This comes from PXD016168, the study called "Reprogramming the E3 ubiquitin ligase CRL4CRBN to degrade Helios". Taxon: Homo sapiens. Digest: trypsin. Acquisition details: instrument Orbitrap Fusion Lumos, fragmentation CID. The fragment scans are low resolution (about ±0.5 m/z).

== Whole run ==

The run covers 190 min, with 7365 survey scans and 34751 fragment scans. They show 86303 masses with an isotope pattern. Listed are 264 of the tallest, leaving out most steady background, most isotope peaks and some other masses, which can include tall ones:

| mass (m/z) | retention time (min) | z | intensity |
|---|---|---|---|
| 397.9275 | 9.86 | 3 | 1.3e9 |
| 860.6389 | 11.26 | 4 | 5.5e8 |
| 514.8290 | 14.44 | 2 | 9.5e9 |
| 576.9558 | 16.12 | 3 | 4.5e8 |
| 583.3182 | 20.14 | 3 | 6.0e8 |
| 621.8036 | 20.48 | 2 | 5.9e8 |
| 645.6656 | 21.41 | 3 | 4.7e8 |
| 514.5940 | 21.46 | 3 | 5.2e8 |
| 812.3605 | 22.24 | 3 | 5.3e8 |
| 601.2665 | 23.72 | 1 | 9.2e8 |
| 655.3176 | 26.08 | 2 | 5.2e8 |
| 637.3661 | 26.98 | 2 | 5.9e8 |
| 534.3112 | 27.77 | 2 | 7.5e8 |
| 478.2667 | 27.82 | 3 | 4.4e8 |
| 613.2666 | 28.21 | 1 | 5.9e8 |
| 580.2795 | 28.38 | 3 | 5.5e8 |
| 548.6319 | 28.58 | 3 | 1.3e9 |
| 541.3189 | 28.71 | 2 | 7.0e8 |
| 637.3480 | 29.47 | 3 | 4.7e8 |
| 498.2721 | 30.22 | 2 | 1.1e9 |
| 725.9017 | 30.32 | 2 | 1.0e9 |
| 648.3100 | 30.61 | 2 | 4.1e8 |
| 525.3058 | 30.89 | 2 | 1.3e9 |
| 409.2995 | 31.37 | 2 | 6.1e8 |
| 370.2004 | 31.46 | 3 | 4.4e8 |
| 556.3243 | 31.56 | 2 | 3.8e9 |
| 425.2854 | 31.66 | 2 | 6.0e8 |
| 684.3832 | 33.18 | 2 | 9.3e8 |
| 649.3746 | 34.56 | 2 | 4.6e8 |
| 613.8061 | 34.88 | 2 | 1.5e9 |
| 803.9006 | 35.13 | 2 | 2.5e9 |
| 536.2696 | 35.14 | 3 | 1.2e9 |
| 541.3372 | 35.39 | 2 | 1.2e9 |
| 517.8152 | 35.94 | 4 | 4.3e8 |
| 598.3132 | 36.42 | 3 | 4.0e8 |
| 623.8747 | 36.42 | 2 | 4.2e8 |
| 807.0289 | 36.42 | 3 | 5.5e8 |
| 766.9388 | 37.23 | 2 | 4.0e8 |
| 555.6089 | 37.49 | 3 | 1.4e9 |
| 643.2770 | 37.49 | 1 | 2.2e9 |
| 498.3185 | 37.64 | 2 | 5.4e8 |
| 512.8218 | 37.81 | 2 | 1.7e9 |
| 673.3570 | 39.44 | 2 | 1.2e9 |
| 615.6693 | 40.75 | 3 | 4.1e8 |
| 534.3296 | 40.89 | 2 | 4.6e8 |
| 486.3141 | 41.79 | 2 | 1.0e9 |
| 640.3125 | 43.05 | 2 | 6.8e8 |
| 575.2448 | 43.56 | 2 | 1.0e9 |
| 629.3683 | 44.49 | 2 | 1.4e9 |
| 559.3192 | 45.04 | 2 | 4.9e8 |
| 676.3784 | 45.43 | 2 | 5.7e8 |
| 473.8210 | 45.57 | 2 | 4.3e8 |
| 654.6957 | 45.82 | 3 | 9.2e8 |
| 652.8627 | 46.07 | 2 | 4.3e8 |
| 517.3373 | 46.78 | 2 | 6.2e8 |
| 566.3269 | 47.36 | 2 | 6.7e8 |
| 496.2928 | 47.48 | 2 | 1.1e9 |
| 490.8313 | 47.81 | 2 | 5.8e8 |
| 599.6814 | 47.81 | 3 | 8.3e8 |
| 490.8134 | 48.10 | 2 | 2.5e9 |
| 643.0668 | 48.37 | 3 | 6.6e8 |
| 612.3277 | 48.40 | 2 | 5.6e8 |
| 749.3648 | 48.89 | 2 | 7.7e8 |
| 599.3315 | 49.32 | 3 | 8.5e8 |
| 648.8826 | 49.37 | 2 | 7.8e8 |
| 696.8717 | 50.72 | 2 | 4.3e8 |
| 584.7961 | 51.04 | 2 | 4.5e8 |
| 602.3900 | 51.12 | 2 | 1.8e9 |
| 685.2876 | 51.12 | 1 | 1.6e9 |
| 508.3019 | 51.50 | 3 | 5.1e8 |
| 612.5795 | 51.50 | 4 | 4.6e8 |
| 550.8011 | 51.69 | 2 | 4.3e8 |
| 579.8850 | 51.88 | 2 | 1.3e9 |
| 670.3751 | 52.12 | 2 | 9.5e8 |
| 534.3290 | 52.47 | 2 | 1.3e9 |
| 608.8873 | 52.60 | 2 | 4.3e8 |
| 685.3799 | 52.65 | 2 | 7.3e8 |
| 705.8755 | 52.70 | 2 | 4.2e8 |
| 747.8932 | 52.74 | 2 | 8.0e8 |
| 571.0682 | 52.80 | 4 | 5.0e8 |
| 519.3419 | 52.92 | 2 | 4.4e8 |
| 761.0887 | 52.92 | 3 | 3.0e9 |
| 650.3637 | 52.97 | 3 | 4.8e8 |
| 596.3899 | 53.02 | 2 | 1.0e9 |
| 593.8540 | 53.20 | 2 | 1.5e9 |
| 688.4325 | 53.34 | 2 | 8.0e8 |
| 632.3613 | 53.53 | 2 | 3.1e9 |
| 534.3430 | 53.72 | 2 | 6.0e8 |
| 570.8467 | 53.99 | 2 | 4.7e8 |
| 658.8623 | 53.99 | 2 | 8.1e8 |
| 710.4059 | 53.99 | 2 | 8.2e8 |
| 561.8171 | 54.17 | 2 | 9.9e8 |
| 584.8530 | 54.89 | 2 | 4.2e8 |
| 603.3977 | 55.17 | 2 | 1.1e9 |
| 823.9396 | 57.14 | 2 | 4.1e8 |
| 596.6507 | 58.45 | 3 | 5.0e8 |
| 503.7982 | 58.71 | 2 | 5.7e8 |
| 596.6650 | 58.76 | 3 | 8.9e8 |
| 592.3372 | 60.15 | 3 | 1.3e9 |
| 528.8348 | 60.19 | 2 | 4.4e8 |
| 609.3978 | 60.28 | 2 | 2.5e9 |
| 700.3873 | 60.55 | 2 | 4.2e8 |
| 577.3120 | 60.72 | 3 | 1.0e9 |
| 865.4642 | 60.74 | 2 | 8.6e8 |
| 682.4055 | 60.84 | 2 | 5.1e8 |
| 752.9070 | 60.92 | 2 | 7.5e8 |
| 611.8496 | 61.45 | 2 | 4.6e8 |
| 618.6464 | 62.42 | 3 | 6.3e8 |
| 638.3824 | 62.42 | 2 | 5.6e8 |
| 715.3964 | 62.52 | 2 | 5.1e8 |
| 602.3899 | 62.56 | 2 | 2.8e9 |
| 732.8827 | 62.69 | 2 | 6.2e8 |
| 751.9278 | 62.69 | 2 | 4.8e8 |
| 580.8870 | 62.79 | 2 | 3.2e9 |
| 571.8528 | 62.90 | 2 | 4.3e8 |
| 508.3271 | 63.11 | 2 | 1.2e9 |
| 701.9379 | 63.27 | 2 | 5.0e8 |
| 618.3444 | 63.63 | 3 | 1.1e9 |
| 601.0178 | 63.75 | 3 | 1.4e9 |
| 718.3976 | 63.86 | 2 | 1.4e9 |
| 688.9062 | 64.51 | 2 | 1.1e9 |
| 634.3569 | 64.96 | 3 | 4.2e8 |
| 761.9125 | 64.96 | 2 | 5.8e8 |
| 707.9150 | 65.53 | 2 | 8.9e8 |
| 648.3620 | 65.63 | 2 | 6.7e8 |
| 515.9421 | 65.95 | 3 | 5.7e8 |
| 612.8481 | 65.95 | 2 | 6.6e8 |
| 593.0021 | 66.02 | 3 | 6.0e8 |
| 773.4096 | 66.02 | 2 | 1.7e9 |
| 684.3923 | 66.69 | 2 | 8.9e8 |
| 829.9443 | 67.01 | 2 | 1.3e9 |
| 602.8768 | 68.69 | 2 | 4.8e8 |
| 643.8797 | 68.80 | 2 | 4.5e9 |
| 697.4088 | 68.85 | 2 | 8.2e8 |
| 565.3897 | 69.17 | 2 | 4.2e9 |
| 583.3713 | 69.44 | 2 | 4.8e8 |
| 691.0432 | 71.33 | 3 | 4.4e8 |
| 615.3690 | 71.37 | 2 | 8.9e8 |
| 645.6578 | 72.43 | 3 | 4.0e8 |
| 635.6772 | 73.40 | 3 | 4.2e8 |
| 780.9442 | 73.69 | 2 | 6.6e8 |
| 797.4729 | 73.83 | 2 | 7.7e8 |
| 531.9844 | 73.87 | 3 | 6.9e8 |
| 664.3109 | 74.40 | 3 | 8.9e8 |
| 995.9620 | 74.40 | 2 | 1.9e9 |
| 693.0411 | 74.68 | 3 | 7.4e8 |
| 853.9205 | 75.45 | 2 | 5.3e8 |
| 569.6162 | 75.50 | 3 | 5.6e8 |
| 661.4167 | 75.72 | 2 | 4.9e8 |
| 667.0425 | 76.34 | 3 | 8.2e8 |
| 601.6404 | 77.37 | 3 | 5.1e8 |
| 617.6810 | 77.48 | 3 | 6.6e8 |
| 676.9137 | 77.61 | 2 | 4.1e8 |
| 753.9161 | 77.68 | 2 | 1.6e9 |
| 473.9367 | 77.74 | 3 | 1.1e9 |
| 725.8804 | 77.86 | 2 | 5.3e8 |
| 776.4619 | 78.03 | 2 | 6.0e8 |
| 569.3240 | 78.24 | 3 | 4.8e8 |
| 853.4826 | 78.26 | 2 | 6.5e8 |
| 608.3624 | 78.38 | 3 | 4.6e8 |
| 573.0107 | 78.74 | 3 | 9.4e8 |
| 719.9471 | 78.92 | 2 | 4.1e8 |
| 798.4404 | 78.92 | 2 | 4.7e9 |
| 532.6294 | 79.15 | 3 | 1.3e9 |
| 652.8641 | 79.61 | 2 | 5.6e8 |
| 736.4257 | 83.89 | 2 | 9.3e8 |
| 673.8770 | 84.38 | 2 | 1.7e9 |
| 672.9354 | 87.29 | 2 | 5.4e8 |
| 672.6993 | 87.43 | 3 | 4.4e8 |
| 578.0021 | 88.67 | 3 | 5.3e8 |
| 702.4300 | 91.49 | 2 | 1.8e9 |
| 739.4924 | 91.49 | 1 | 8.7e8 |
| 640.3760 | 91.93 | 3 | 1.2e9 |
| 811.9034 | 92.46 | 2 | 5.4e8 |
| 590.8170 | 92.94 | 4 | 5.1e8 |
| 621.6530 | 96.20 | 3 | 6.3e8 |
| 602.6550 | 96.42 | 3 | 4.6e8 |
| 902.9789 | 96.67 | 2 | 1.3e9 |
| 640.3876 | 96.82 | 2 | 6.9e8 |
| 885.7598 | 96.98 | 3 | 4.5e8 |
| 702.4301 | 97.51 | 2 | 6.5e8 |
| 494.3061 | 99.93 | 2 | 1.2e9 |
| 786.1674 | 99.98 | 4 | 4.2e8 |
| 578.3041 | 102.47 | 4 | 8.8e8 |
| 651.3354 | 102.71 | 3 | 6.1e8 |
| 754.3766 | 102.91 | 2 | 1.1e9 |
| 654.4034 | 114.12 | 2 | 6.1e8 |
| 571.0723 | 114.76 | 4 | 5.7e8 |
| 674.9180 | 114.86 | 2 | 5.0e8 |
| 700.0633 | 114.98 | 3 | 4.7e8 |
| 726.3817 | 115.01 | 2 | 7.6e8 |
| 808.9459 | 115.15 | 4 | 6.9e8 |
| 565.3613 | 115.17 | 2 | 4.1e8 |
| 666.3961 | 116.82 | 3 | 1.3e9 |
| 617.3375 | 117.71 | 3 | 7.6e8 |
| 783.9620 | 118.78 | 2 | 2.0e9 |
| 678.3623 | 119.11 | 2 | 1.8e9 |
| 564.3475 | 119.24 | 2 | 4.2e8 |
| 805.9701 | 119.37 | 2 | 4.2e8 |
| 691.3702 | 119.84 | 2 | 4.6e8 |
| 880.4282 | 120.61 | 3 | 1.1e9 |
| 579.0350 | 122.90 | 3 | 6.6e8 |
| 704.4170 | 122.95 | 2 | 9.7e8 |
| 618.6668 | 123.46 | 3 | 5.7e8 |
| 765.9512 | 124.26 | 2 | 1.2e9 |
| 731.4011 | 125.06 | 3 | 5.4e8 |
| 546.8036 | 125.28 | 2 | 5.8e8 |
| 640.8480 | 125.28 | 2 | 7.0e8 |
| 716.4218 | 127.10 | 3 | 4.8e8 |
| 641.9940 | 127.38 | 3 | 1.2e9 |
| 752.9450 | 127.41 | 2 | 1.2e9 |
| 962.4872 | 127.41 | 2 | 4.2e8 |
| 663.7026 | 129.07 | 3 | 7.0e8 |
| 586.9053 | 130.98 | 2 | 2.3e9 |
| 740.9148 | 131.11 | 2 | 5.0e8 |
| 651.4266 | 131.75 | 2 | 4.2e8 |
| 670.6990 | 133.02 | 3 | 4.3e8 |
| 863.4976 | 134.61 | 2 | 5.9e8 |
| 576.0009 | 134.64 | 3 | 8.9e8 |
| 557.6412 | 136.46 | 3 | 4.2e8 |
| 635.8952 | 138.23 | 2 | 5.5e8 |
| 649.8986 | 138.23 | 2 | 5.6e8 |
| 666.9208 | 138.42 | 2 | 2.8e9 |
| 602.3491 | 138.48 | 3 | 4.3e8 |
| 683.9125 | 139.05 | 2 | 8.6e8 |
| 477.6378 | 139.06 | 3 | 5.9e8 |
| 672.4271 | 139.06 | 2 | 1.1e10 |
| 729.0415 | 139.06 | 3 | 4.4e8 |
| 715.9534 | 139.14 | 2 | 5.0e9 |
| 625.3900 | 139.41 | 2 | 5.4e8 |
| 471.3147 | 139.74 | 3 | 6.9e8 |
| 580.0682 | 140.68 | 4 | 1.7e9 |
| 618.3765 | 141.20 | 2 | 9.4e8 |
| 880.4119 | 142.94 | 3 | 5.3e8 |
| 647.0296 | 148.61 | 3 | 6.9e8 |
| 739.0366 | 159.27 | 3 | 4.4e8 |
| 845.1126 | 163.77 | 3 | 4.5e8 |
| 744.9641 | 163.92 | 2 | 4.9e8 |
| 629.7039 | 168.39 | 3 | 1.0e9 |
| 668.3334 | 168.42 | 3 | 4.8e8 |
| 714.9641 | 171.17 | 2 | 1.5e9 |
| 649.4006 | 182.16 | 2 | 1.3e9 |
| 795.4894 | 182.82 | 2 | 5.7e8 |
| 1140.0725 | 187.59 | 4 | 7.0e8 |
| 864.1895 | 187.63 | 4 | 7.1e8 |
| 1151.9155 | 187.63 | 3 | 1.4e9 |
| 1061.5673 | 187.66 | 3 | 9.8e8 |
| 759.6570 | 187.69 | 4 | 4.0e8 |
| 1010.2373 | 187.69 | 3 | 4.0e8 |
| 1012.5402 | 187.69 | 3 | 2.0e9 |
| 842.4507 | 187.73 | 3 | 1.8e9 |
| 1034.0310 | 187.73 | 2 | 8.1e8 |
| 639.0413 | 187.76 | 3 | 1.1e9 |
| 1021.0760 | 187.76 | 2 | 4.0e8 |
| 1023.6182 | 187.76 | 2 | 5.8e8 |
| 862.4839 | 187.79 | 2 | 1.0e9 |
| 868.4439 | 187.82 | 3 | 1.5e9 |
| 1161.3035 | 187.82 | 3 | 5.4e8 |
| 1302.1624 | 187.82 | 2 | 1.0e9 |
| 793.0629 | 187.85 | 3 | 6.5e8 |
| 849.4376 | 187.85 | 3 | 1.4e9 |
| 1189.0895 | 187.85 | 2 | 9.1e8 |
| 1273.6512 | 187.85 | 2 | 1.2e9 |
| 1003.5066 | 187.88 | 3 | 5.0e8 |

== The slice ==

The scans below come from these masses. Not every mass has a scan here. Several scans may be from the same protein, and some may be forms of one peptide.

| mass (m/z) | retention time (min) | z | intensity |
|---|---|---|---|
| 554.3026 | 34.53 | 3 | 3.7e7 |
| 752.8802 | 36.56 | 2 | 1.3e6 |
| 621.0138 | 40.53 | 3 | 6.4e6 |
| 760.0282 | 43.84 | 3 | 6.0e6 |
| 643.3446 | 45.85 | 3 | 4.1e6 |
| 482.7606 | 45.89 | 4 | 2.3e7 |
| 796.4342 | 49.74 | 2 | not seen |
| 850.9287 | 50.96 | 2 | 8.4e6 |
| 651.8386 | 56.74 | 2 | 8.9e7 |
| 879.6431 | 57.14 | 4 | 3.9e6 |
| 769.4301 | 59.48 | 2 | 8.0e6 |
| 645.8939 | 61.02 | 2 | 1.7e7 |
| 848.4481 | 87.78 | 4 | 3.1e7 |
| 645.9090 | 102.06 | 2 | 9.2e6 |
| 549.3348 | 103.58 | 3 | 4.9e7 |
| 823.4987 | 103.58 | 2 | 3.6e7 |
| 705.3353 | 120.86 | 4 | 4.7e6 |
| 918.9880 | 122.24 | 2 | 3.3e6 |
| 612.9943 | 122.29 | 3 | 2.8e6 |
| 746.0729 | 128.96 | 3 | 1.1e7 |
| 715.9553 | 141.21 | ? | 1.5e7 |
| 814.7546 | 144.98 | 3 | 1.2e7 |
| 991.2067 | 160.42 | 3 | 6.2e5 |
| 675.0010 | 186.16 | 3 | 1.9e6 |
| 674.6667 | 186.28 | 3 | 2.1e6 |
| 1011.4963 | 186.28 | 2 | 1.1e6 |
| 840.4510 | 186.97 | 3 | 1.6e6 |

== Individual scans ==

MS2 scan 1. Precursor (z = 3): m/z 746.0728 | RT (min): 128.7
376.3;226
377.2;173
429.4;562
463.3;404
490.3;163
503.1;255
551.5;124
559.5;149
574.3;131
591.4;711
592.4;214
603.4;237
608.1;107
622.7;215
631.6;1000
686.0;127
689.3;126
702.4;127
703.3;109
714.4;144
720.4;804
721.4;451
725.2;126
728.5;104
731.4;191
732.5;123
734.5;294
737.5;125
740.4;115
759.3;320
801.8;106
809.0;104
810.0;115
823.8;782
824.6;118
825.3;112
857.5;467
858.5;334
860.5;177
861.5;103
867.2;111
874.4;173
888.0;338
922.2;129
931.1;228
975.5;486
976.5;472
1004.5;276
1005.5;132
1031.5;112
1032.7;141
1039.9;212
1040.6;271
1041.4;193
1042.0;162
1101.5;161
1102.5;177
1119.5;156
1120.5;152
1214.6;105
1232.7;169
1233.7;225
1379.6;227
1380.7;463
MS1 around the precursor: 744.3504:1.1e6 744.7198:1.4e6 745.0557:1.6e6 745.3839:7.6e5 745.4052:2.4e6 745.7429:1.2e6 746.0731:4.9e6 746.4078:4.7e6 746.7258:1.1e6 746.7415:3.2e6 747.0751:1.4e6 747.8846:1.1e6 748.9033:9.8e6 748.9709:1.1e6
Putative peptide: [TMT6plex]-FILQEDGSLFHEQSK[TMT6plex]
ID confidence: 0.99
Other possibilities: none found
Source protein: Polypeptide N-acetylgalactosaminyltransferase 12 (GALNT12, Q8IXK2)
Identified fragments: y1 376.3, y2 463.3, y3 591.4, y4 720.4, y5 857.5, y5^2 429.4, y6 1004.5, y7^2 559.5, y9^2 631.6, y10^2 689.3, y13^2 874.4, b2 490.3, b3 603.4, b4 731.4, b5 860.5, b6 975.5, b7 1032.7, b9 1232.7, b10 1379.6, b11^2 759.3, b12^2 823.8, b14^2 931.1, y3-NH3 574.3, y4-H2O 702.4, b4-NH3 714.4, b8-H2O^2 551.5, b9-H2O 1214.6, y3 13C 592.4, y4 13C 721.4, b5 13C 861.5, y6 13C 1005.5

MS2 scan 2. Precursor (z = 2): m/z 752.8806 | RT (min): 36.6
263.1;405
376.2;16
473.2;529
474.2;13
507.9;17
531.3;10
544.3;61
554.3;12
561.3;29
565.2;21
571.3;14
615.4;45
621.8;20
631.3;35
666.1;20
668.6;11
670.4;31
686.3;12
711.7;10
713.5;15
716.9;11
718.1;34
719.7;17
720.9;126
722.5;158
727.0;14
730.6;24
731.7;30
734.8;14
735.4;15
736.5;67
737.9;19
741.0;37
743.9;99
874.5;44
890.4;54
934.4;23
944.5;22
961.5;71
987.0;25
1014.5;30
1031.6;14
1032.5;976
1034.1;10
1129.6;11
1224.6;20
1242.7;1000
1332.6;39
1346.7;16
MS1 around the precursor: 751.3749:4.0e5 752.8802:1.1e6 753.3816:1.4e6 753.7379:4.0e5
Putative peptide: [TMT6plex]-ATESGAQSAPLPM[Oxidation]
ID confidence: 0.99
Other possibilities: none found
Source protein: Peptidyl-prolyl cis-trans isomerase FKBP4 (FKBP4, Q02790)
Identified fragments: y2 263.1, y3 376.2, y4 473.2, y5 544.3, y6 631.3, b3 531.3, b7 874.5, b8 961.5, b9 1032.5, b10 1129.6, b11 1242.7, b8-NH3 944.5, b9-H2O 1014.5, b11-H2O 1224.6, prec-H2O^2 743.9, y4 13C 474.2

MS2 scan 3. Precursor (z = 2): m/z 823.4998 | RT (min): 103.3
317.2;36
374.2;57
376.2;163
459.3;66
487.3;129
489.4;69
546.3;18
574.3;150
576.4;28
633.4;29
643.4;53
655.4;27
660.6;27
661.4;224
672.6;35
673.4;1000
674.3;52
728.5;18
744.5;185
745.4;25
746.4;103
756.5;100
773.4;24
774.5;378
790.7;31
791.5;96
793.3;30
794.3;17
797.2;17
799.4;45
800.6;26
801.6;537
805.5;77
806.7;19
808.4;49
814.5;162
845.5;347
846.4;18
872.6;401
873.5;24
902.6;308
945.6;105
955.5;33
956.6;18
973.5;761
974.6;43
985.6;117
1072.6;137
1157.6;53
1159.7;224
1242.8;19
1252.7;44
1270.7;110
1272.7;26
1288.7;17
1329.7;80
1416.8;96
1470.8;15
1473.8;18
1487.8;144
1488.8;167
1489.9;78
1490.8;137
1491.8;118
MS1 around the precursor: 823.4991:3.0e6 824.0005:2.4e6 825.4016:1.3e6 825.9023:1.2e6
Putative peptide: [TMT6plex]-SGLSSLAGAPSLK[TMT6plex]
ID confidence: 0.99
Other possibilities: none found
Source protein: Centrosomal protein 43 (CEP43, O95684)
Identified fragments: y1 376.2, y2 489.4, y3 576.4, y4 673.4, y5 744.5, y6 801.6, y7 872.6, y8 985.6, y9 1072.6, y10 1159.7, y11 1272.7, y12 1329.7, b1 317.2, b2 374.2, b3 487.3, b4 574.3, b5 661.4, b6 774.5, b7 845.5, b8 902.6, b9 973.5, b11 1157.6, b12 1270.7, y4-H2O 655.4, b5-H2O 643.4, b6-H2O 756.5, b9-H2O 955.5, b12-H2O 1252.7, a3 459.3, a5 633.4, a6 746.4, a9 945.6, prec-H2O^2 814.5, y4 13C 674.3, y5 13C 745.4, b7 13C 846.4, y7 13C 873.5, b9 13C 974.6

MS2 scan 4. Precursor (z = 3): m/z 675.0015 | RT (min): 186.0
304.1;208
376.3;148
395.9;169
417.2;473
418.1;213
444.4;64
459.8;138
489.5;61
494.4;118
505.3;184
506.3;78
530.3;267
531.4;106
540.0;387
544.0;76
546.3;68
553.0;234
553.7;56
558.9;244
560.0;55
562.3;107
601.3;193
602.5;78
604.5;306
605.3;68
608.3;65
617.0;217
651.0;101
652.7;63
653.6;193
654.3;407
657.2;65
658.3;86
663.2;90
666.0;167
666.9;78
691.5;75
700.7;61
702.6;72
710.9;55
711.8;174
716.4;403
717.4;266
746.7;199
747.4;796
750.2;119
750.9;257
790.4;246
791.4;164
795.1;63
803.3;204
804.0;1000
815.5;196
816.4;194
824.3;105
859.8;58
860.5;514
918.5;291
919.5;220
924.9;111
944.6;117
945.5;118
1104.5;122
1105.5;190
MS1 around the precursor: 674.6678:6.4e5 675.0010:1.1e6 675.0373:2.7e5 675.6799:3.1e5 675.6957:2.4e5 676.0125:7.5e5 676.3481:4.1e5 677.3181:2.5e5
Putative peptide: [TMT6plex]-NSMDIQC[Carbamidomethyl]EVDALLER selected as M+1
ID confidence: 0.98
Other possibilities: none found
Source protein: Kinesin-like protein KIF23 (KIF23, Q02241)
Identified fragments: y2 304.1, y3 417.2, y4 530.3, y5 601.3, y6 716.4, y7 815.5, y8 944.6, y9 1104.5, y9^2 553.0, y10^2 617.0, b3 562.3, b5 790.4, b6 918.5, b7^2 540.0, b8^2 604.5, b10^2 711.8, b11^2 746.7, b12^2 803.3, b13^2 859.8, b14^2 924.9, y4 13C 531.4, y5 13C 602.5

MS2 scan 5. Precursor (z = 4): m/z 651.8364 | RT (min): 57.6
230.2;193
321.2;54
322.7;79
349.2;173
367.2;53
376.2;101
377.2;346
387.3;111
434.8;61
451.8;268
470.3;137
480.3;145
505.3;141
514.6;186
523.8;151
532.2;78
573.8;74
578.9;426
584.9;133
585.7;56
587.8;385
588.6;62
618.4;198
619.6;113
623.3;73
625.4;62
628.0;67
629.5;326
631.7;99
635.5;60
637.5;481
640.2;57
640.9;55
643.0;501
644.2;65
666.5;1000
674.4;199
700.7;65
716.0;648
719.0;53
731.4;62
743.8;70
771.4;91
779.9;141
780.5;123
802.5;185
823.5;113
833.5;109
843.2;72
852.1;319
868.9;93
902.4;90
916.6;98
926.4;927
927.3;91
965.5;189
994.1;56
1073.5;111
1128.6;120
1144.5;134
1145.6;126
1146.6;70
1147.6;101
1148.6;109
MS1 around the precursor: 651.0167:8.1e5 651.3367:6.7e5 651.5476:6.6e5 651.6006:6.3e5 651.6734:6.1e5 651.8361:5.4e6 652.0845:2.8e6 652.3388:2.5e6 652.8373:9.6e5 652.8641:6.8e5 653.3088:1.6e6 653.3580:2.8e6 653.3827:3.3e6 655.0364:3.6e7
Putative peptide: [TMT6plex]-HYNEEGSQVYNDAHILEK[TMT6plex]
ID confidence: 0.99
Other possibilities: none found
Source protein: Protein polybromo-1 (PBRM1, Q86U86)
Identified fragments: y1 376.2, y2 505.3, y3 618.4, y4 731.4, y5^2 434.8, y6^2 470.3, y8^2 584.9, y9^2 666.5, y10^2 716.0, y11^2 779.9, y12^2 823.5, y13^2 852.1, y14^2 916.6, b1 367.2, b3^2 322.7, b4^2 387.3, b5 902.4, b5^2 451.8, b6^2 480.3, b7^2 523.8, b8^2 587.8, b9^2 637.5, b10^2 719.0, b12^2 833.5, b13^2 868.9, b15^2 994.1

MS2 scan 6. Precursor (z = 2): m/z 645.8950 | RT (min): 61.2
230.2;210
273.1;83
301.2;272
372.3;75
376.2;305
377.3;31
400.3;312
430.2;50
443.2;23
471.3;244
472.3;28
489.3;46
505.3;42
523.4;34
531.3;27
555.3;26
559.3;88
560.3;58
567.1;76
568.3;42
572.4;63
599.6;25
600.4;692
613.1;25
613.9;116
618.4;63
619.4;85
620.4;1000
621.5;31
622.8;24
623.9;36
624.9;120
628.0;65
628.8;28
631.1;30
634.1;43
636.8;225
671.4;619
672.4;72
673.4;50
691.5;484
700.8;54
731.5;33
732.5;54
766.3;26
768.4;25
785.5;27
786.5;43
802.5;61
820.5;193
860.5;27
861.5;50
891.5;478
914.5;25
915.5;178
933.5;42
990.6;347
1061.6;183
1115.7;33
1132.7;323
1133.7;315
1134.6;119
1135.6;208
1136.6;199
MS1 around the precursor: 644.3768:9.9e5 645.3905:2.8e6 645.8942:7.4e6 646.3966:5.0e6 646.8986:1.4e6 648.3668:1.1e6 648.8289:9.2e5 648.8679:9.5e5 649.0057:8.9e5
Putative peptide: [TMT6plex]-AVAEAPFK[TMT6plex]
ID confidence: 0.99
Other possibilities: none found
Source protein: Structure-specific endonuclease subunit EME1 (EME1, Q96AY2)
Identified fragments: y1 376.2, y2 523.4, y3 620.4, y4 691.5, y5 820.5, y6 891.5, y7 990.6, b1 301.2, b2 400.3, b3 471.3, b4 600.4, b5 671.4, b6 768.4, b7 915.5, y2-H2O 505.3, y5-H2O 802.5, a1 273.1, a2 372.3, a3 443.2, a4 572.4, prec-H2O^2 636.8, y1 13C 377.3, b3 13C 472.3, y3 13C 621.5, b5 13C 672.4

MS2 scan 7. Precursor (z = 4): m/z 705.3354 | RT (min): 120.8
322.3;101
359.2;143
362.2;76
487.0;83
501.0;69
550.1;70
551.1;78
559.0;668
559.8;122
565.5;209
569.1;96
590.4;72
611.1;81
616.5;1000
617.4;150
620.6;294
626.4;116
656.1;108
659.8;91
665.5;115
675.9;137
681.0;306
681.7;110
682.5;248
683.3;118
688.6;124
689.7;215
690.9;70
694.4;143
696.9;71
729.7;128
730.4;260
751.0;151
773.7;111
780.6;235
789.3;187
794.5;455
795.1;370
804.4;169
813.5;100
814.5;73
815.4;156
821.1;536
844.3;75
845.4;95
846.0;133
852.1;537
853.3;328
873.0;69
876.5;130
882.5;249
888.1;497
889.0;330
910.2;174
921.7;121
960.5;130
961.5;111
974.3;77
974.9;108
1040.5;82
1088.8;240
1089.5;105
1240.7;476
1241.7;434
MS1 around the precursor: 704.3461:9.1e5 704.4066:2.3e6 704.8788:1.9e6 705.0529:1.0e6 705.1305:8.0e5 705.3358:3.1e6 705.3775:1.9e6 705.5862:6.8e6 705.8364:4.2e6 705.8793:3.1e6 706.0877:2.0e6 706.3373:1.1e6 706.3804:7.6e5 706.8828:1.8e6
Putative peptide: [TMT6plex]-EQRPMEELSEEDRFMLC[Carbamidomethyl]FSR
ID confidence: 0.99
Other possibilities: none found
Source protein: Formin-like protein 1 (FMNL1, O95466)
Identified fragments: y4 569.1, y5 682.5, y6 813.5, y7 960.5, y8^2 559.0, y9^2 616.5, y10^2 681.0, y12^2 789.3, y13^2 845.4, y14^2 910.2, y15^2 974.9, y17^2 1088.8, y19^3 821.1, b1 359.2, b3^2 322.3, b6^2 501.0, b7^2 565.5, b9^2 665.5, b11^2 794.5, b12^2 852.1, b13^3 620.6, b16^3 751.0, y4-H2O 551.1, b3-NH3 626.4

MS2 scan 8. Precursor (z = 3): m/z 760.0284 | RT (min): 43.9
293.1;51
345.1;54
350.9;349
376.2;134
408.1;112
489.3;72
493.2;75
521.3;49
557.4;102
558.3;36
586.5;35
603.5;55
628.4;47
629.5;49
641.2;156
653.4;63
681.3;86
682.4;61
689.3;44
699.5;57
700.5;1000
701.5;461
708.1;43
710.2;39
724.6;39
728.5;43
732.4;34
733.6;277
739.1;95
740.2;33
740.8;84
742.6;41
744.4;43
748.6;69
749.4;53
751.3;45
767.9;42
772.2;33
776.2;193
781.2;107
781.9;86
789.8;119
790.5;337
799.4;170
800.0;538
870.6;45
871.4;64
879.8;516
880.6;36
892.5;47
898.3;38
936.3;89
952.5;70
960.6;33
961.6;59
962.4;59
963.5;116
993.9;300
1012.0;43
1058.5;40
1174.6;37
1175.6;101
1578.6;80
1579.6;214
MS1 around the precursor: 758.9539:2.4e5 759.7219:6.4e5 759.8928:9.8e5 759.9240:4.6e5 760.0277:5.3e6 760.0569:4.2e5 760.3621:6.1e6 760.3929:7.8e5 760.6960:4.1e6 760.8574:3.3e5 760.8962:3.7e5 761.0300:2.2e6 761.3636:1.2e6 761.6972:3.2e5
Putative peptide: YEDIC[Carbamidomethyl]PSTHNM[Oxidation]DVPNIK[TMT6plex]
ID confidence: 0.99
Other possibilities: none found
Source protein: Eukaryotic translation initiation factor 5A-1 (EIF5A, P63241) (or a close relative)
Identified fragments: y1 376.2, y2 489.3, y3 603.5, y4 700.5, y4^2 350.9, y8 1175.6, y12^2 799.4, y13^2 879.8, y14^2 936.3, y15^2 993.9, y16^2 1058.5, b2 293.1, b3 408.1, b4 521.3, b5 681.3, b13 1578.6, b13^2 789.8, a4 493.2, b13-H2O^2 or b13-NH3^2 781.2, y4 13C 701.5

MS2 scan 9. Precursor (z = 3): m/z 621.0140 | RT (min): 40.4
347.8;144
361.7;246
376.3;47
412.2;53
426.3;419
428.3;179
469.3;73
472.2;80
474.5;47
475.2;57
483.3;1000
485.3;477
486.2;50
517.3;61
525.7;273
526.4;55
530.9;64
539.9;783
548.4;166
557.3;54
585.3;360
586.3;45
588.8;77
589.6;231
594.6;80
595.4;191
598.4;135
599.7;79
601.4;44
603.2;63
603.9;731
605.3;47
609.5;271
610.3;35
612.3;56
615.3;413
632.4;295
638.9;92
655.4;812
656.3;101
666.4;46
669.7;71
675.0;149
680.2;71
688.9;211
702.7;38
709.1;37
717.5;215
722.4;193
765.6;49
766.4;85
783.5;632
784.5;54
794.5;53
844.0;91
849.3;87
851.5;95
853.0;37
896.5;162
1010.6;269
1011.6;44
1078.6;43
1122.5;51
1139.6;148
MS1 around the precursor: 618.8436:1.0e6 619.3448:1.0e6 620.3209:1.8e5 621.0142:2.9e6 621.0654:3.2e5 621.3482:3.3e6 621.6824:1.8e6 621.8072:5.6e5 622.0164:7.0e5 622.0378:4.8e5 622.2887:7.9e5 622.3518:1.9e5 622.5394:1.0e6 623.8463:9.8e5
Putative peptide: [TMT6plex]-QNLHENLQGLGPGVR
ID confidence: 0.99
Other possibilities: none found
Source protein: Paladin (PALD1, Q9ULE6)
Identified fragments: y4 428.3, y5 485.3, y6 598.4, y7 655.4, y8 783.5, y9 896.5, y10 1010.6, y11 1139.6, y12^2 638.9, b2 472.2, b3 585.3, b4 722.4, b4^2 361.7, b5 851.5, b6^2 483.3, b7 1078.6, b7^2 539.9, b8^2 603.9, b9^2 632.4, b10^2 688.9, b11^2 717.5, b13^2 794.5, b14^2 844.0, y11-NH3 1122.5, a3 557.3, b5^2 or y12^3 426.3, prec-H2O^3 615.3, y5 13C 486.2, b3 13C 586.3, y7 13C 656.3, y8 13C 784.5, y10 13C 1011.6

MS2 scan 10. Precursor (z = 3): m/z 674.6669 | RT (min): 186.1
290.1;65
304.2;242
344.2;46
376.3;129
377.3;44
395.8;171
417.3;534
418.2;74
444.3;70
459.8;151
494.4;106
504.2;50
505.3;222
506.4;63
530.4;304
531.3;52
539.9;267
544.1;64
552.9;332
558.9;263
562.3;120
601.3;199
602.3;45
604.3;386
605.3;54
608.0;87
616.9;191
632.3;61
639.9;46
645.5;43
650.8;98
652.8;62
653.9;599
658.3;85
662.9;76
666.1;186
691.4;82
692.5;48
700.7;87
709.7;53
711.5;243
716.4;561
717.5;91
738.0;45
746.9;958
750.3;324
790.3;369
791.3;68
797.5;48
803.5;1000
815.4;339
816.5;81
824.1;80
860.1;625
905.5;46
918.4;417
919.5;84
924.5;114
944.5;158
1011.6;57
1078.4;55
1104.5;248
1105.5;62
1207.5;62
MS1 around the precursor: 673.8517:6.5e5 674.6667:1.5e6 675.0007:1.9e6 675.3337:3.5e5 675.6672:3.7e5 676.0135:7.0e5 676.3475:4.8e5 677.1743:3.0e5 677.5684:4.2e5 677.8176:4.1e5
Putative peptide: [TMT6plex]-NSMDIQC[Carbamidomethyl]EVDALLER
ID confidence: 0.99
Other possibilities: none found
Source protein: Kinesin-like protein KIF23 (KIF23, Q02241)
Identified fragments: y2 304.2, y3 417.3, y4 530.4, y5 601.3, y6 716.4, y7 815.4, y8 944.5, y9 1104.5, y9^2 552.9, y10^2 616.9, b1 344.2, b3 562.3, b5 790.3, b5^2 395.8, b6 918.4, b6^2 459.8, b7 1078.4, b7^2 539.9, b8 1207.5, b8^2 604.3, b9^2 653.9, b10^2 711.5, b11^2 746.9, b12^2 803.5, b13^2 860.1, b14^2 924.5, y7-H2O 797.5, y10-H2O^2 608.0, b11-H2O^2 738.0, y3 13C 418.2, y4 13C 531.3, y5 13C 602.3, y6 13C 717.5, b5 13C 791.3, y7 13C 816.5, b6 13C 919.5, y9 13C 1105.5

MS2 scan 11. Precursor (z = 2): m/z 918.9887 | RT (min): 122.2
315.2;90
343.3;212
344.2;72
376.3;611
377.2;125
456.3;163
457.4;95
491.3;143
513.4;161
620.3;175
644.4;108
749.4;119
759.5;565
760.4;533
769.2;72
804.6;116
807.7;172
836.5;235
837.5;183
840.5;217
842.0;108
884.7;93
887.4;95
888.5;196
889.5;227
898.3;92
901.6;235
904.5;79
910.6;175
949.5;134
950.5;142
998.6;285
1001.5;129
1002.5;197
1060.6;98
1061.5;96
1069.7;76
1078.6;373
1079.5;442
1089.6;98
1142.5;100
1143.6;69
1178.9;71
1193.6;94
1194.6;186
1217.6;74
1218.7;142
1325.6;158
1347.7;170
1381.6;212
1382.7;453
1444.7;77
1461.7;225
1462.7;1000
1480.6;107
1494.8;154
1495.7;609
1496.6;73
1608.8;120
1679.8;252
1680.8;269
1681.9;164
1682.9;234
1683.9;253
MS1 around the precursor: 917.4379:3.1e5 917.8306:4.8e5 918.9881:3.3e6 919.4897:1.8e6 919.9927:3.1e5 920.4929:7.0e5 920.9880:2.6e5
Putative peptide: [TMT6plex]-ILGMDELSEEDK[TMT6plex]
ID confidence: 0.99
Other possibilities: none found
Source protein: ATP synthase F(1) complex subunit beta, mitochondrial (ATP5F1B, P06576)
Identified fragments: y1 376.3, y2 491.3, y3 620.3, y4 749.4, y5 836.5, y6 949.5, y7 1078.6, y8 1193.6, y10 1381.6, y11 1494.8, b1 343.3, b2 456.3, b3 513.4, b4 644.4, b5 759.5, b6 888.5, b7 1001.5, b9 1217.6, b11 1461.7, b11-NH3 1444.7, a1 315.2, y7-H2O or a8 1060.6, y1 13C 377.2

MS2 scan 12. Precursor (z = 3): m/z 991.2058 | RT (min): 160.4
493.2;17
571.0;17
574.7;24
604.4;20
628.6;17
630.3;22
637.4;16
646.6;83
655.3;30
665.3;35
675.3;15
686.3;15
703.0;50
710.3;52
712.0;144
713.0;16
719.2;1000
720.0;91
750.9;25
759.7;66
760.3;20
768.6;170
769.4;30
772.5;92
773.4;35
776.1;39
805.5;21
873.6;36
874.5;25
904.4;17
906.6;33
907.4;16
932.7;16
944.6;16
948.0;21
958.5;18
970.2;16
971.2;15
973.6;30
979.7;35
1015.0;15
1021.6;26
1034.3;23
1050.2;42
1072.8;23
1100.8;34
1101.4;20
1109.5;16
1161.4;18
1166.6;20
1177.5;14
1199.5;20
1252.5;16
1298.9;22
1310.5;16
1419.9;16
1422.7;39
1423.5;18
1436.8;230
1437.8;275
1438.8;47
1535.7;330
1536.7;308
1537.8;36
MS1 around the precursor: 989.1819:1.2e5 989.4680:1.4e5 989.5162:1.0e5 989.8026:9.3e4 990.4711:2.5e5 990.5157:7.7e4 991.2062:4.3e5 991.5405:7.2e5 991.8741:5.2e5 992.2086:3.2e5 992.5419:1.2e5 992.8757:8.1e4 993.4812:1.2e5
Putative peptide: [TMT6plex]-SSSLNSTDSGSGLLPPGLQATPELGK[TMT6plex]
ID confidence: 0.99
Other possibilities: none found
Source protein: Tectonin beta-propeller repeat-containing protein 2 (TECPR2, O15040)
Identified fragments: y5 772.5, y6 873.6, y12 1436.8, y12^2 719.2, b4 604.4, b6 805.5, b7 906.6, b8 1021.6, b13 1422.7, b13^2 712.0, b14 1535.7, b14^2 768.6, b20^2 1050.2, b21^2 1100.8, b25^2 1298.9, b13-H2O^2 703.0, y5 13C 773.4, y6 13C 874.5, b7 13C 907.4, b13 13C 1423.5, b14 13C 1536.7

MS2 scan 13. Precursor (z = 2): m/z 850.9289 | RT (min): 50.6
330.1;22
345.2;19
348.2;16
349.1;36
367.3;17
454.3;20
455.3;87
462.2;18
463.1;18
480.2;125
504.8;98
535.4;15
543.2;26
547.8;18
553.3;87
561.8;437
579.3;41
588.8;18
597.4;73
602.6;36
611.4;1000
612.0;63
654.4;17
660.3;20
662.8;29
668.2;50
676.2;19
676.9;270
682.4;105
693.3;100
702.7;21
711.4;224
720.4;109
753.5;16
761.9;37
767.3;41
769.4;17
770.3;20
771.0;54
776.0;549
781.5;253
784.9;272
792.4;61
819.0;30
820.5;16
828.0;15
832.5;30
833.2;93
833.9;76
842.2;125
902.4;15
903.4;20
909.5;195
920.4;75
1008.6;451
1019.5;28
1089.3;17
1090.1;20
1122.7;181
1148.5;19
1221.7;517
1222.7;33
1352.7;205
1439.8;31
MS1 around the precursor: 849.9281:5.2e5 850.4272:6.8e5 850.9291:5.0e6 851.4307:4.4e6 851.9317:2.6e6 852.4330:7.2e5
Putative peptide: [TMT6plex]-HSVEVQVNVMSEN
ID confidence: 0.99
Other possibilities: none found
Source protein: Cytosolic acyl coenzyme A thioester hydrolase (ACOT7, O00154)
Identified fragments: y3 349.1, y4 480.2, y5 579.3, y6 693.3, y7 792.4, y8 920.4, y9 1019.5, b1 367.3, b2 454.3, b3 553.3, b4 682.4, b5 781.5, b6 909.5, b6^2 455.3, b7 1008.6, b7^2 504.8, b8 1122.7, b8^2 561.8, b9 1221.7, b9^2 611.4, b10 1352.7, b10^2 676.9, b11 1439.8, b11^2 720.4, b12^2 784.9, y8-H2O 902.4, b11-H2O^2 711.4, b12-H2O^2 776.0, prec-H2O^2 842.2, b9 13C 1222.7

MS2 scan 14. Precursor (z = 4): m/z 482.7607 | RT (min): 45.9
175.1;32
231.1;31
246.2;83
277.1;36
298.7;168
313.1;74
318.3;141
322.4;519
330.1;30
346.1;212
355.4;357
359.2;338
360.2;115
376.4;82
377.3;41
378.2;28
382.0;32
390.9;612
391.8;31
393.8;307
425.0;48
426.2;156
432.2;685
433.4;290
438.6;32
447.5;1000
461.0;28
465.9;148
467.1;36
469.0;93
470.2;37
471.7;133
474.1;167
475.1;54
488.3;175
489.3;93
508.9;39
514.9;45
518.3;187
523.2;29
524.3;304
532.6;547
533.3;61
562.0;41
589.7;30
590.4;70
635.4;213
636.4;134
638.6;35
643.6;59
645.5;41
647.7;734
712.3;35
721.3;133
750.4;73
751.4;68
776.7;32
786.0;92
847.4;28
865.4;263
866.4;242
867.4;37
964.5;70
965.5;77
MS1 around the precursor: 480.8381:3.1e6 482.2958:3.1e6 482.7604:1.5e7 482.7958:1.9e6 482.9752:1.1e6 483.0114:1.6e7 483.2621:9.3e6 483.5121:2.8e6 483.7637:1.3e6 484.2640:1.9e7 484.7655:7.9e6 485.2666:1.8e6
Putative peptide: [TMT6plex]-RGEAHLAVN[Deamidated]DFELAR
ID confidence: 0.90
Other possibilities: none found
Source protein: Peptidyl-prolyl cis-trans isomerase FKBP4 (FKBP4, Q02790)
Identified fragments: y1 175.1, y2 246.2, y3 359.2, y4 488.3, y5 635.4, y5^2 318.3, y6 750.4, y7 865.4, y7^2 433.4, y9^2 518.3, b5^2 390.9, b6^2 447.5, b8^2 532.6, b8^3 355.4, b9^3 393.8, b10^2 647.7, b10^3 432.2, b11^2 721.3, b12^3 524.3, b4^2 or b7^3 322.4, b2-NH3 or b10-H2O^3 426.2, y3 13C 360.2

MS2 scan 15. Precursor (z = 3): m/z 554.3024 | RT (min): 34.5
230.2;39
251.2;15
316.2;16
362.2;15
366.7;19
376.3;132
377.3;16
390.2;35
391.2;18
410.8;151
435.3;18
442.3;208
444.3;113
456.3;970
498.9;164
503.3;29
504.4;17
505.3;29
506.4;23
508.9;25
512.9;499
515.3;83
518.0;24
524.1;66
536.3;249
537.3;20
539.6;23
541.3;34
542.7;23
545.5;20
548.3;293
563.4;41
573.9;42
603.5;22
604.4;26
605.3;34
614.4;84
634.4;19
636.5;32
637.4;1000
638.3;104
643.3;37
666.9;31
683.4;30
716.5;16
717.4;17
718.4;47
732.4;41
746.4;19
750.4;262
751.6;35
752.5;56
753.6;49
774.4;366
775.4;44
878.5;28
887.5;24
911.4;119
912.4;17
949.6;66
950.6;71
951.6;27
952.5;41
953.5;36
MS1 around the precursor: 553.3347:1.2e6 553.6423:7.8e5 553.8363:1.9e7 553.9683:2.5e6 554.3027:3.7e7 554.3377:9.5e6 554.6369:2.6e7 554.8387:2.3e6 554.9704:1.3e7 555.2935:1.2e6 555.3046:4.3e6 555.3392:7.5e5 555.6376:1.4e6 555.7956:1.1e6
Putative peptide: [TMT6plex]-VGEVC[Carbamidomethyl]HITC[Carbamidomethyl]K[TMT6plex]
ID confidence: 0.99
Other possibilities: none found
Source protein: Peptidyl-prolyl cis-trans isomerase FKBP4 (FKBP4, Q02790)
Identified fragments: y1 376.3, y2 536.3, y3 637.4, y4 750.4, y5 887.5, y5^2 444.3, y7^2 573.9, y9^2 666.9, b3 515.3, b4 614.4, b5 774.4, b6 911.4, b6^2 456.3, b7^2 512.9, b8^2 563.4, b9^2 643.3, y4-H2O 732.4, prec-H2O^3 548.3, y1 13C 377.3, y2 13C 537.3, b5 13C 775.4, b6 13C 912.4

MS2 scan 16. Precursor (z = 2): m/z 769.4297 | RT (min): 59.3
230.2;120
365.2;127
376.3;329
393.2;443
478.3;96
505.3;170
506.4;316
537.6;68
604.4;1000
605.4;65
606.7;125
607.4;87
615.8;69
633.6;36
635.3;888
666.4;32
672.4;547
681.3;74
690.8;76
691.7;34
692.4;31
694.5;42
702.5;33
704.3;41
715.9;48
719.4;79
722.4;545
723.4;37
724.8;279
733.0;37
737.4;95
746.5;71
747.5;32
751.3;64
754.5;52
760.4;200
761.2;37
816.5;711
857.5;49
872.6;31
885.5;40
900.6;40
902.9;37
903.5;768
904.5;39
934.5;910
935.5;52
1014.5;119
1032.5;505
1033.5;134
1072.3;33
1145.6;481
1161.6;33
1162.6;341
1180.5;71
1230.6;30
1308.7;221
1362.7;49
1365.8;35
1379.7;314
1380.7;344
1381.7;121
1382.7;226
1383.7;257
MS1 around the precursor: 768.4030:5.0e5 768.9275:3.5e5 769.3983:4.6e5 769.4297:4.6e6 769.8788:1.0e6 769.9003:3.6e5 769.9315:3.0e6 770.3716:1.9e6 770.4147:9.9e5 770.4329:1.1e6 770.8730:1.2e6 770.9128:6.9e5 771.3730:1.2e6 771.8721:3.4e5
Putative peptide: [TMT6plex]-YIESPDVEK[TMT6plex]
ID confidence: 0.99
Other possibilities: none found
Source protein: Transcription initiation factor TFIID subunit 7 (TAF7, Q15545)
Identified fragments: y1 376.3, y2 505.3, y3 604.4, y4 719.4, y5 816.5, y6 903.5, y7 1032.5, y8 1145.6, b1 393.2, b2 506.4, b3 635.3, b4 722.4, b6 934.5, b8 1162.6, y4-NH3 702.5, y6-H2O 885.5, y7-H2O 1014.5, a1 365.2, a2 478.3, a3 607.4, a4 694.5, prec-H2O^2 760.4, y3 13C 605.4, b4 13C 723.4, y6 13C 904.5, b6 13C 935.5

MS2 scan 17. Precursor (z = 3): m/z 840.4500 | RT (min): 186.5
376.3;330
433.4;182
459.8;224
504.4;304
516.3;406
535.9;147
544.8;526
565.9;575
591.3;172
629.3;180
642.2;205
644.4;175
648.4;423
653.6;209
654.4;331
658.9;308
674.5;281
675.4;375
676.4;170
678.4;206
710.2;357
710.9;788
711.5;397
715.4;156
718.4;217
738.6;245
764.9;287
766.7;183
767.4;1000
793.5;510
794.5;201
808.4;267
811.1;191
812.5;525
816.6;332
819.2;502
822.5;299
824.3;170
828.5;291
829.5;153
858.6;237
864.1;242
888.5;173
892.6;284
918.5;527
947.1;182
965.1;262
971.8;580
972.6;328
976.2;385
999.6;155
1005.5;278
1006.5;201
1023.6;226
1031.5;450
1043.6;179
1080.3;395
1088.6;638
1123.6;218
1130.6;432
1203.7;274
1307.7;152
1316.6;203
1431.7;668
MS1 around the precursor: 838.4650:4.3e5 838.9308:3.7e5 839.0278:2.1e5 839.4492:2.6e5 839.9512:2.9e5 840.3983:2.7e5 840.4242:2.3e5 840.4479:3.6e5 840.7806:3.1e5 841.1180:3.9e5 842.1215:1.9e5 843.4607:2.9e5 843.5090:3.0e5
Putative peptide: [TMT6plex]-SMEIEVLVDADPVVDSSQK[TMT6plex]
ID confidence: 0.99
Other possibilities: none found
Source protein: Cytosolic acyl coenzyme A thioester hydrolase (ACOT7, O00154)
Identified fragments: y1 376.3, y2 504.4, y3 591.3, y4 678.4, y5 793.5, y6 892.6, y8 1088.6, y8^2 544.8, y9 1203.7, y16^2 971.8, b6 918.5, b6^2 459.8, b7 1031.5, b8 1130.6, b10 1316.6, b10^2 658.9, b11 1431.7, b12^2 764.9, b14^2 864.1, b16^2 965.1, b17-H2O^2 999.6, y5 13C 794.5

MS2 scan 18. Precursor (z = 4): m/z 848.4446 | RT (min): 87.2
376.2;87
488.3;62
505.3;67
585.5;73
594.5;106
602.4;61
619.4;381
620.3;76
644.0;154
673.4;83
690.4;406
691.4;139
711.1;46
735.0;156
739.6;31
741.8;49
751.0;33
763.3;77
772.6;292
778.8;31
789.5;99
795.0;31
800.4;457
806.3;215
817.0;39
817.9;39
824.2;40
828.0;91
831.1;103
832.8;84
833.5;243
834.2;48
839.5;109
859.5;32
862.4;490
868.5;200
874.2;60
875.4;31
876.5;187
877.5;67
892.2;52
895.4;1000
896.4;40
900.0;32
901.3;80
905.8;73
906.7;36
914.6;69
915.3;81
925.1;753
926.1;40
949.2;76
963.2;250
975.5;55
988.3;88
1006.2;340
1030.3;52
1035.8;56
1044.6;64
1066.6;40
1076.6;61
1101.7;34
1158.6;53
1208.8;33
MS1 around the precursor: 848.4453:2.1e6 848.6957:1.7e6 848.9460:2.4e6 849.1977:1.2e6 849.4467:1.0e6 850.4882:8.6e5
Putative peptide: [TMT6plex]-PASNM[Oxidation]QTETVMQPHVPHAITVSVANEK[TMT6plex]
ID confidence: 0.55
Other possibilities: [TMT6plex]-PASNMQTETVM[Oxidation]QPHVPHAITVSVANEK[TMT6plex] (0.45)
Source protein: Kinesin-like protein KIF23 (KIF23, Q02241)
Identified fragments under the best match: y1 376.2, y2 505.3, y3 619.4, y4 690.4, y5 789.5, y6 876.5, y8 1076.6, y15^2 914.6, b13^2 831.1, b15^2 949.2, b18^2 1101.7, b18^3 735.0, b22^3 868.5, b23^3 901.3, b24^3 925.1, b25^3 963.2, b26^3 1006.2, y4-NH3 673.4, b19^3 or y5-NH3 772.6, y20^3 or b20^3 806.3, y3 13C 620.3, y4 13C 691.4, y6 13C 877.5

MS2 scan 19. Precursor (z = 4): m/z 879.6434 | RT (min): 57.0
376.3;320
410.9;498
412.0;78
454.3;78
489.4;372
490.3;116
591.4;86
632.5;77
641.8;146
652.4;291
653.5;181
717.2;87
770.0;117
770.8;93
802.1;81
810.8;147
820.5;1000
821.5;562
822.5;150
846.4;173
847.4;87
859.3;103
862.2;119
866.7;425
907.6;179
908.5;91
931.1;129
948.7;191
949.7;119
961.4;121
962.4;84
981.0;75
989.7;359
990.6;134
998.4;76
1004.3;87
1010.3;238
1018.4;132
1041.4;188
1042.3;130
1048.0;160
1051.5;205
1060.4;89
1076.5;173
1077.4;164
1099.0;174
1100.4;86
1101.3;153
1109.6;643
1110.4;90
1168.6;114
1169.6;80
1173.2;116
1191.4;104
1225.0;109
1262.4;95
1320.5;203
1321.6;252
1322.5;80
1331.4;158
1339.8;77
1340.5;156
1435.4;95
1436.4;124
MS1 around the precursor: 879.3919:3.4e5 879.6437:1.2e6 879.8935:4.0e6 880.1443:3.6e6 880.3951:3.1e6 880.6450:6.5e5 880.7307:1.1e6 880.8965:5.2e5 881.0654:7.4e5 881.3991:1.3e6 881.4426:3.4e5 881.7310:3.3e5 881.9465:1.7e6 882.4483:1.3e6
Putative peptide: [TMT6plex]-GEADDEDDDEDGQDNQGTVTEGSSPAYLK[TMT6plex]
ID confidence: 0.99
Other possibilities: none found
Source protein: Protein polybromo-1 (PBRM1, Q86U86)
Identified fragments: y1 376.3, y2 489.4, y3 652.4, y5 820.5, y5^2 410.9, y6 907.6, y6^2 454.3, y8 1051.5, y13^2 770.0, y16^2 948.7, b5 717.2, b6 846.4, b7 961.4, b8 1076.5, b9 1191.4, b10 1320.5, b11 1435.4, b16^2 989.7, b17^2 1018.4, b20^2 1168.6, y10-H2O^2 632.5, b14-H2O^2 859.3, b24-H2O^2 1339.8, y2 13C 490.3, y5 13C 821.5, b6 13C 847.4, y6 13C 908.5, b7 13C 962.4

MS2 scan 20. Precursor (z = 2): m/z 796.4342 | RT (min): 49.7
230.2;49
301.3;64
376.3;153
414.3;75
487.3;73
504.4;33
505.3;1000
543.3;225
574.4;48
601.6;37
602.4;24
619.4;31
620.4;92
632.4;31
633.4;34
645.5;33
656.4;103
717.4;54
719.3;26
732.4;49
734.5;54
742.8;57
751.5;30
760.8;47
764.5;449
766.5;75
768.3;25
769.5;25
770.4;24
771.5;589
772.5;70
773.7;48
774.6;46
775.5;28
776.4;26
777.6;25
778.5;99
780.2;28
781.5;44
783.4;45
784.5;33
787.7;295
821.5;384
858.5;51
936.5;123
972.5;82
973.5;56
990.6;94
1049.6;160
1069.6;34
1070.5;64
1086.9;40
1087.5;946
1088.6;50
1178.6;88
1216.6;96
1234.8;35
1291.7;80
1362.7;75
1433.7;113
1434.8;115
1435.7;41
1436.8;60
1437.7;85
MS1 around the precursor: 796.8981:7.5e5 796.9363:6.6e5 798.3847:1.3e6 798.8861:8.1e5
Putative peptide: [TMT6plex]-ALELDSNN[Deamidated]EK[TMT6plex]
ID confidence: 0.98
Other possibilities: none found
Source protein: Peptidyl-prolyl cis-trans isomerase FKBP4 (FKBP4, Q02790)
Identified fragments: y1 376.3, y2 505.3, y3 620.4, y4 734.5, y5 821.5, y6 936.5, y7 1049.6, y8 1178.6, y9 1291.7, b1 301.3, b2 414.3, b3 543.3, b4 656.4, b5 771.5, b6 858.5, b7 972.5, b8 1087.5, b9 1216.6, y2-H2O 487.3, y4-NH3 717.4, b8-H2O 1069.6, b8-NH3 1070.5, prec-H2O^2 787.7, b5 13C 772.5, b7 13C 973.5, b8 13C 1088.6

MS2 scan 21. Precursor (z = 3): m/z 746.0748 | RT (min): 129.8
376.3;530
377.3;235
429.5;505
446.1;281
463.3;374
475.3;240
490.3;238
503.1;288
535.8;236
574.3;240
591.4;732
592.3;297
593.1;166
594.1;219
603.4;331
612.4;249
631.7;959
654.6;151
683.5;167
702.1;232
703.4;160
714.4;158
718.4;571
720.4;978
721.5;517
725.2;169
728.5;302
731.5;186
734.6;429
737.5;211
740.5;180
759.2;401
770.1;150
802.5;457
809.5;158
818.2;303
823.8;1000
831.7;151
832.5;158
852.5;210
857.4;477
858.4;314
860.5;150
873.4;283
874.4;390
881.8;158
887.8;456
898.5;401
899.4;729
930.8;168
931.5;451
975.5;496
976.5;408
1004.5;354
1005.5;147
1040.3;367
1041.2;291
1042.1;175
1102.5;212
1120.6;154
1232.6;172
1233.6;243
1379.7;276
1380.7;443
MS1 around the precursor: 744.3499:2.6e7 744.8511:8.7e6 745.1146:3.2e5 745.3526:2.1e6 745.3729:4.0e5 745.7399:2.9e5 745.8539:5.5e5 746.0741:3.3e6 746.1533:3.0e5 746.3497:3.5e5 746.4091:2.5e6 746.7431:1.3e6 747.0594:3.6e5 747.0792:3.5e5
Same precursor as scan 1. The peaks in common include that scan's y1, y2, y3, y4, y5, y6, y9^2 and y13^2.
Putative peptide: [TMT6plex]-FILQEDGSLFHEQSK[TMT6plex]
ID confidence: 0.99
Other possibilities: none found
Source protein: Polypeptide N-acetylgalactosaminyltransferase 12 (GALNT12, Q8IXK2)
Identified fragments: y1 376.3, y2 463.3, y3 591.4, y4 720.4, y5 857.4, y6 1004.5, y9^2 631.7, y13^2 874.4, b2 490.3, b3 603.4, b4 731.5, b5 860.5, b6 975.5, b9 1232.6, b10 1379.7, b11^2 759.2, b12^2 823.8, b13^2 887.8, y3-NH3 574.3, b4-NH3 714.4, b8-NH3 1102.5, y6^2 or y11^3 503.1, b14^2 or y14^2 930.8, y3 13C 592.3, y4 13C 721.5, y5 13C 858.4, y6 13C 1005.5

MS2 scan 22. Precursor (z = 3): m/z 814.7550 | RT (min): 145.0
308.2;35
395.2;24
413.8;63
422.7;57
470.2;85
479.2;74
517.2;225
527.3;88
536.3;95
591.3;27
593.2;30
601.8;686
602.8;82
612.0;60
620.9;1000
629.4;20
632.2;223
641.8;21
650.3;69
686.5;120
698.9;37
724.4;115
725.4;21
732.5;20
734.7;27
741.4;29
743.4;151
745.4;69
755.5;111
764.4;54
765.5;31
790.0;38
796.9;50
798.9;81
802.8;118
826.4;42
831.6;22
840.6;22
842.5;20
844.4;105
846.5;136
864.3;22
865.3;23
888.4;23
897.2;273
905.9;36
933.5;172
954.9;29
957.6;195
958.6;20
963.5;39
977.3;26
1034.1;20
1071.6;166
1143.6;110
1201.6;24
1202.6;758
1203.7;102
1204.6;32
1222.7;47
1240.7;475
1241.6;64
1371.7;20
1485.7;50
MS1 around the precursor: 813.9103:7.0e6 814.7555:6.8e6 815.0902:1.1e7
Putative peptide: [TMT6plex]-NLGDNTINMPPLSTIDPSGTR
ID confidence: 0.99
Other possibilities: none found
Source protein: Ligand-dependent nuclear receptor-interacting factor 1 (LRIF1, Q5T3J3)
Identified fragments: y5 517.2, y6 632.2, y7 745.4, y8 846.5, y9 933.5, y11 1143.6, y12 1240.7, y12^2 620.9, y13 1371.7, y13^2 686.5, y14 1485.7, b4 629.4, b6 844.4, b7 957.6, b8 1071.6, b8^2 536.3, b9 1202.6, b9^2 601.8, b10^2 650.3, b11^2 698.9, b12^2 755.5, b13^2 798.9, b15^2 905.9, b16^2 963.5, y12-H2O 1222.7, y12-H2O^2 612.0, b6-H2O 826.4, b13-H2O^2 790.0, b14-H2O^2 840.6, b15-H2O^2 897.2, b5 or y14^2 743.4, b7 13C 958.6, b9 13C 1203.7, y12 13C 1241.6

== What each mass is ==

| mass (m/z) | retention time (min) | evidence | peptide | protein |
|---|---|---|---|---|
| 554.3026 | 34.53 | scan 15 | [TMT6plex]-VGEVC[Carbamidomethyl]HITC[Carbamidomethyl]K[TMT6plex] | FKBP4 |
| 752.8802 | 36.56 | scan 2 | [TMT6plex]-ATESGAQSAPLPM[Oxidation] | FKBP4 |
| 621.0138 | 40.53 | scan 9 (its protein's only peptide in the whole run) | [TMT6plex]-QNLHENLQGLGPGVR | PALD1 (rests on one peptide) |
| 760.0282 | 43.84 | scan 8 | YEDIC[Carbamidomethyl]PSTHNM[Oxidation]DVPNIK[TMT6plex] | EIF5A (or a close relative) |
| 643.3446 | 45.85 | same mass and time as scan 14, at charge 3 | [TMT6plex]-RGEAHLAVN[Deamidated]DFELAR | FKBP4 |
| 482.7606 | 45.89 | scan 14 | [TMT6plex]-RGEAHLAVN[Deamidated]DFELAR | FKBP4 |
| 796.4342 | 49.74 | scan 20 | [TMT6plex]-ALELDSNN[Deamidated]EK[TMT6plex] | FKBP4 |
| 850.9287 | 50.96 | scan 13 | [TMT6plex]-HSVEVQVNVMSEN | ACOT7 |
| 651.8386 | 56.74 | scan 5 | [TMT6plex]-HYNEEGSQVYNDAHILEK[TMT6plex] | PBRM1 |
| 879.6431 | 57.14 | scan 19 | [TMT6plex]-GEADDEDDDEDGQDNQGTVTEGSSPAYLK[TMT6plex] | PBRM1 |
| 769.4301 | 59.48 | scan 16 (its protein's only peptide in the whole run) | [TMT6plex]-YIESPDVEK[TMT6plex] | TAF7 (rests on one peptide) |
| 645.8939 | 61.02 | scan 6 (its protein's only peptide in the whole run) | [TMT6plex]-AVAEAPFK[TMT6plex] | EME1 (rests on one peptide) |
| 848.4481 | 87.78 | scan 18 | [TMT6plex]-PASNM[Oxidation]QTETVMQPHVPHAITVSVANEK[TMT6plex] (site uncertain) | KIF23 |
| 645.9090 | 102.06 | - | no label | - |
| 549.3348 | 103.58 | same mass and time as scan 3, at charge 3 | [TMT6plex]-SGLSSLAGAPSLK[TMT6plex] | CEP43 |
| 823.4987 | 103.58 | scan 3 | [TMT6plex]-SGLSSLAGAPSLK[TMT6plex] | CEP43 |
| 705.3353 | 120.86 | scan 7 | [TMT6plex]-EQRPMEELSEEDRFMLC[Carbamidomethyl]FSR | FMNL1 |
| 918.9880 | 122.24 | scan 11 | [TMT6plex]-ILGMDELSEEDK[TMT6plex] | ATP5F1B |
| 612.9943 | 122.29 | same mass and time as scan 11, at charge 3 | [TMT6plex]-ILGMDELSEEDK[TMT6plex] | ATP5F1B |
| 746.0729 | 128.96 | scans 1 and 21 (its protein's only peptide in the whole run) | [TMT6plex]-FILQEDGSLFHEQSK[TMT6plex] | GALNT12 (rests on one peptide) |
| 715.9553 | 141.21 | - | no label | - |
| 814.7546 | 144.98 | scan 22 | [TMT6plex]-NLGDNTINMPPLSTIDPSGTR | LRIF1 |
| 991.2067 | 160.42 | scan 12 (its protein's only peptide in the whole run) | [TMT6plex]-SSSLNSTDSGSGLLPPGLQATPELGK[TMT6plex] | TECPR2 (rests on one peptide) |
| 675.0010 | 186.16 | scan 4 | [TMT6plex]-NSMDIQC[Carbamidomethyl]EVDALLER selected as M+1 | KIF23 |
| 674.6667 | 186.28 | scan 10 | [TMT6plex]-NSMDIQC[Carbamidomethyl]EVDALLER | KIF23 |
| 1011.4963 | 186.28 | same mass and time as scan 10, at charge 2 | [TMT6plex]-NSMDIQC[Carbamidomethyl]EVDALLER | KIF23 |
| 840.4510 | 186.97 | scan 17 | [TMT6plex]-SMEIEVLVDADPVVDSSQK[TMT6plex] | ACOT7 |

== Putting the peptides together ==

- Scans 2, 14, 15 and 20: 4 peptides of Peptidyl-prolyl cis-trans isomerase FKBP4 (FKBP4, Q02790). These scans cover residues 8-20, 99-108, 345-354 and 359-373 of its 459 residues.
- Scans 4, 10 and 18: 2 peptides of Kinesin-like protein KIF23 (KIF23, Q02241). These scans cover residues 159-173 and 824-850 of its 960 residues.
- Scans 5 and 19: 2 peptides of Protein polybromo-1 (PBRM1, Q86U86). These scans cover residues 155-183 and 599-616 of its 1689 residues.
- Scans 13 and 17: 2 peptides of Cytosolic acyl coenzyme A thioester hydrolase (ACOT7, O00154). These scans cover residues 134-146 and 303-321 of its 380 residues.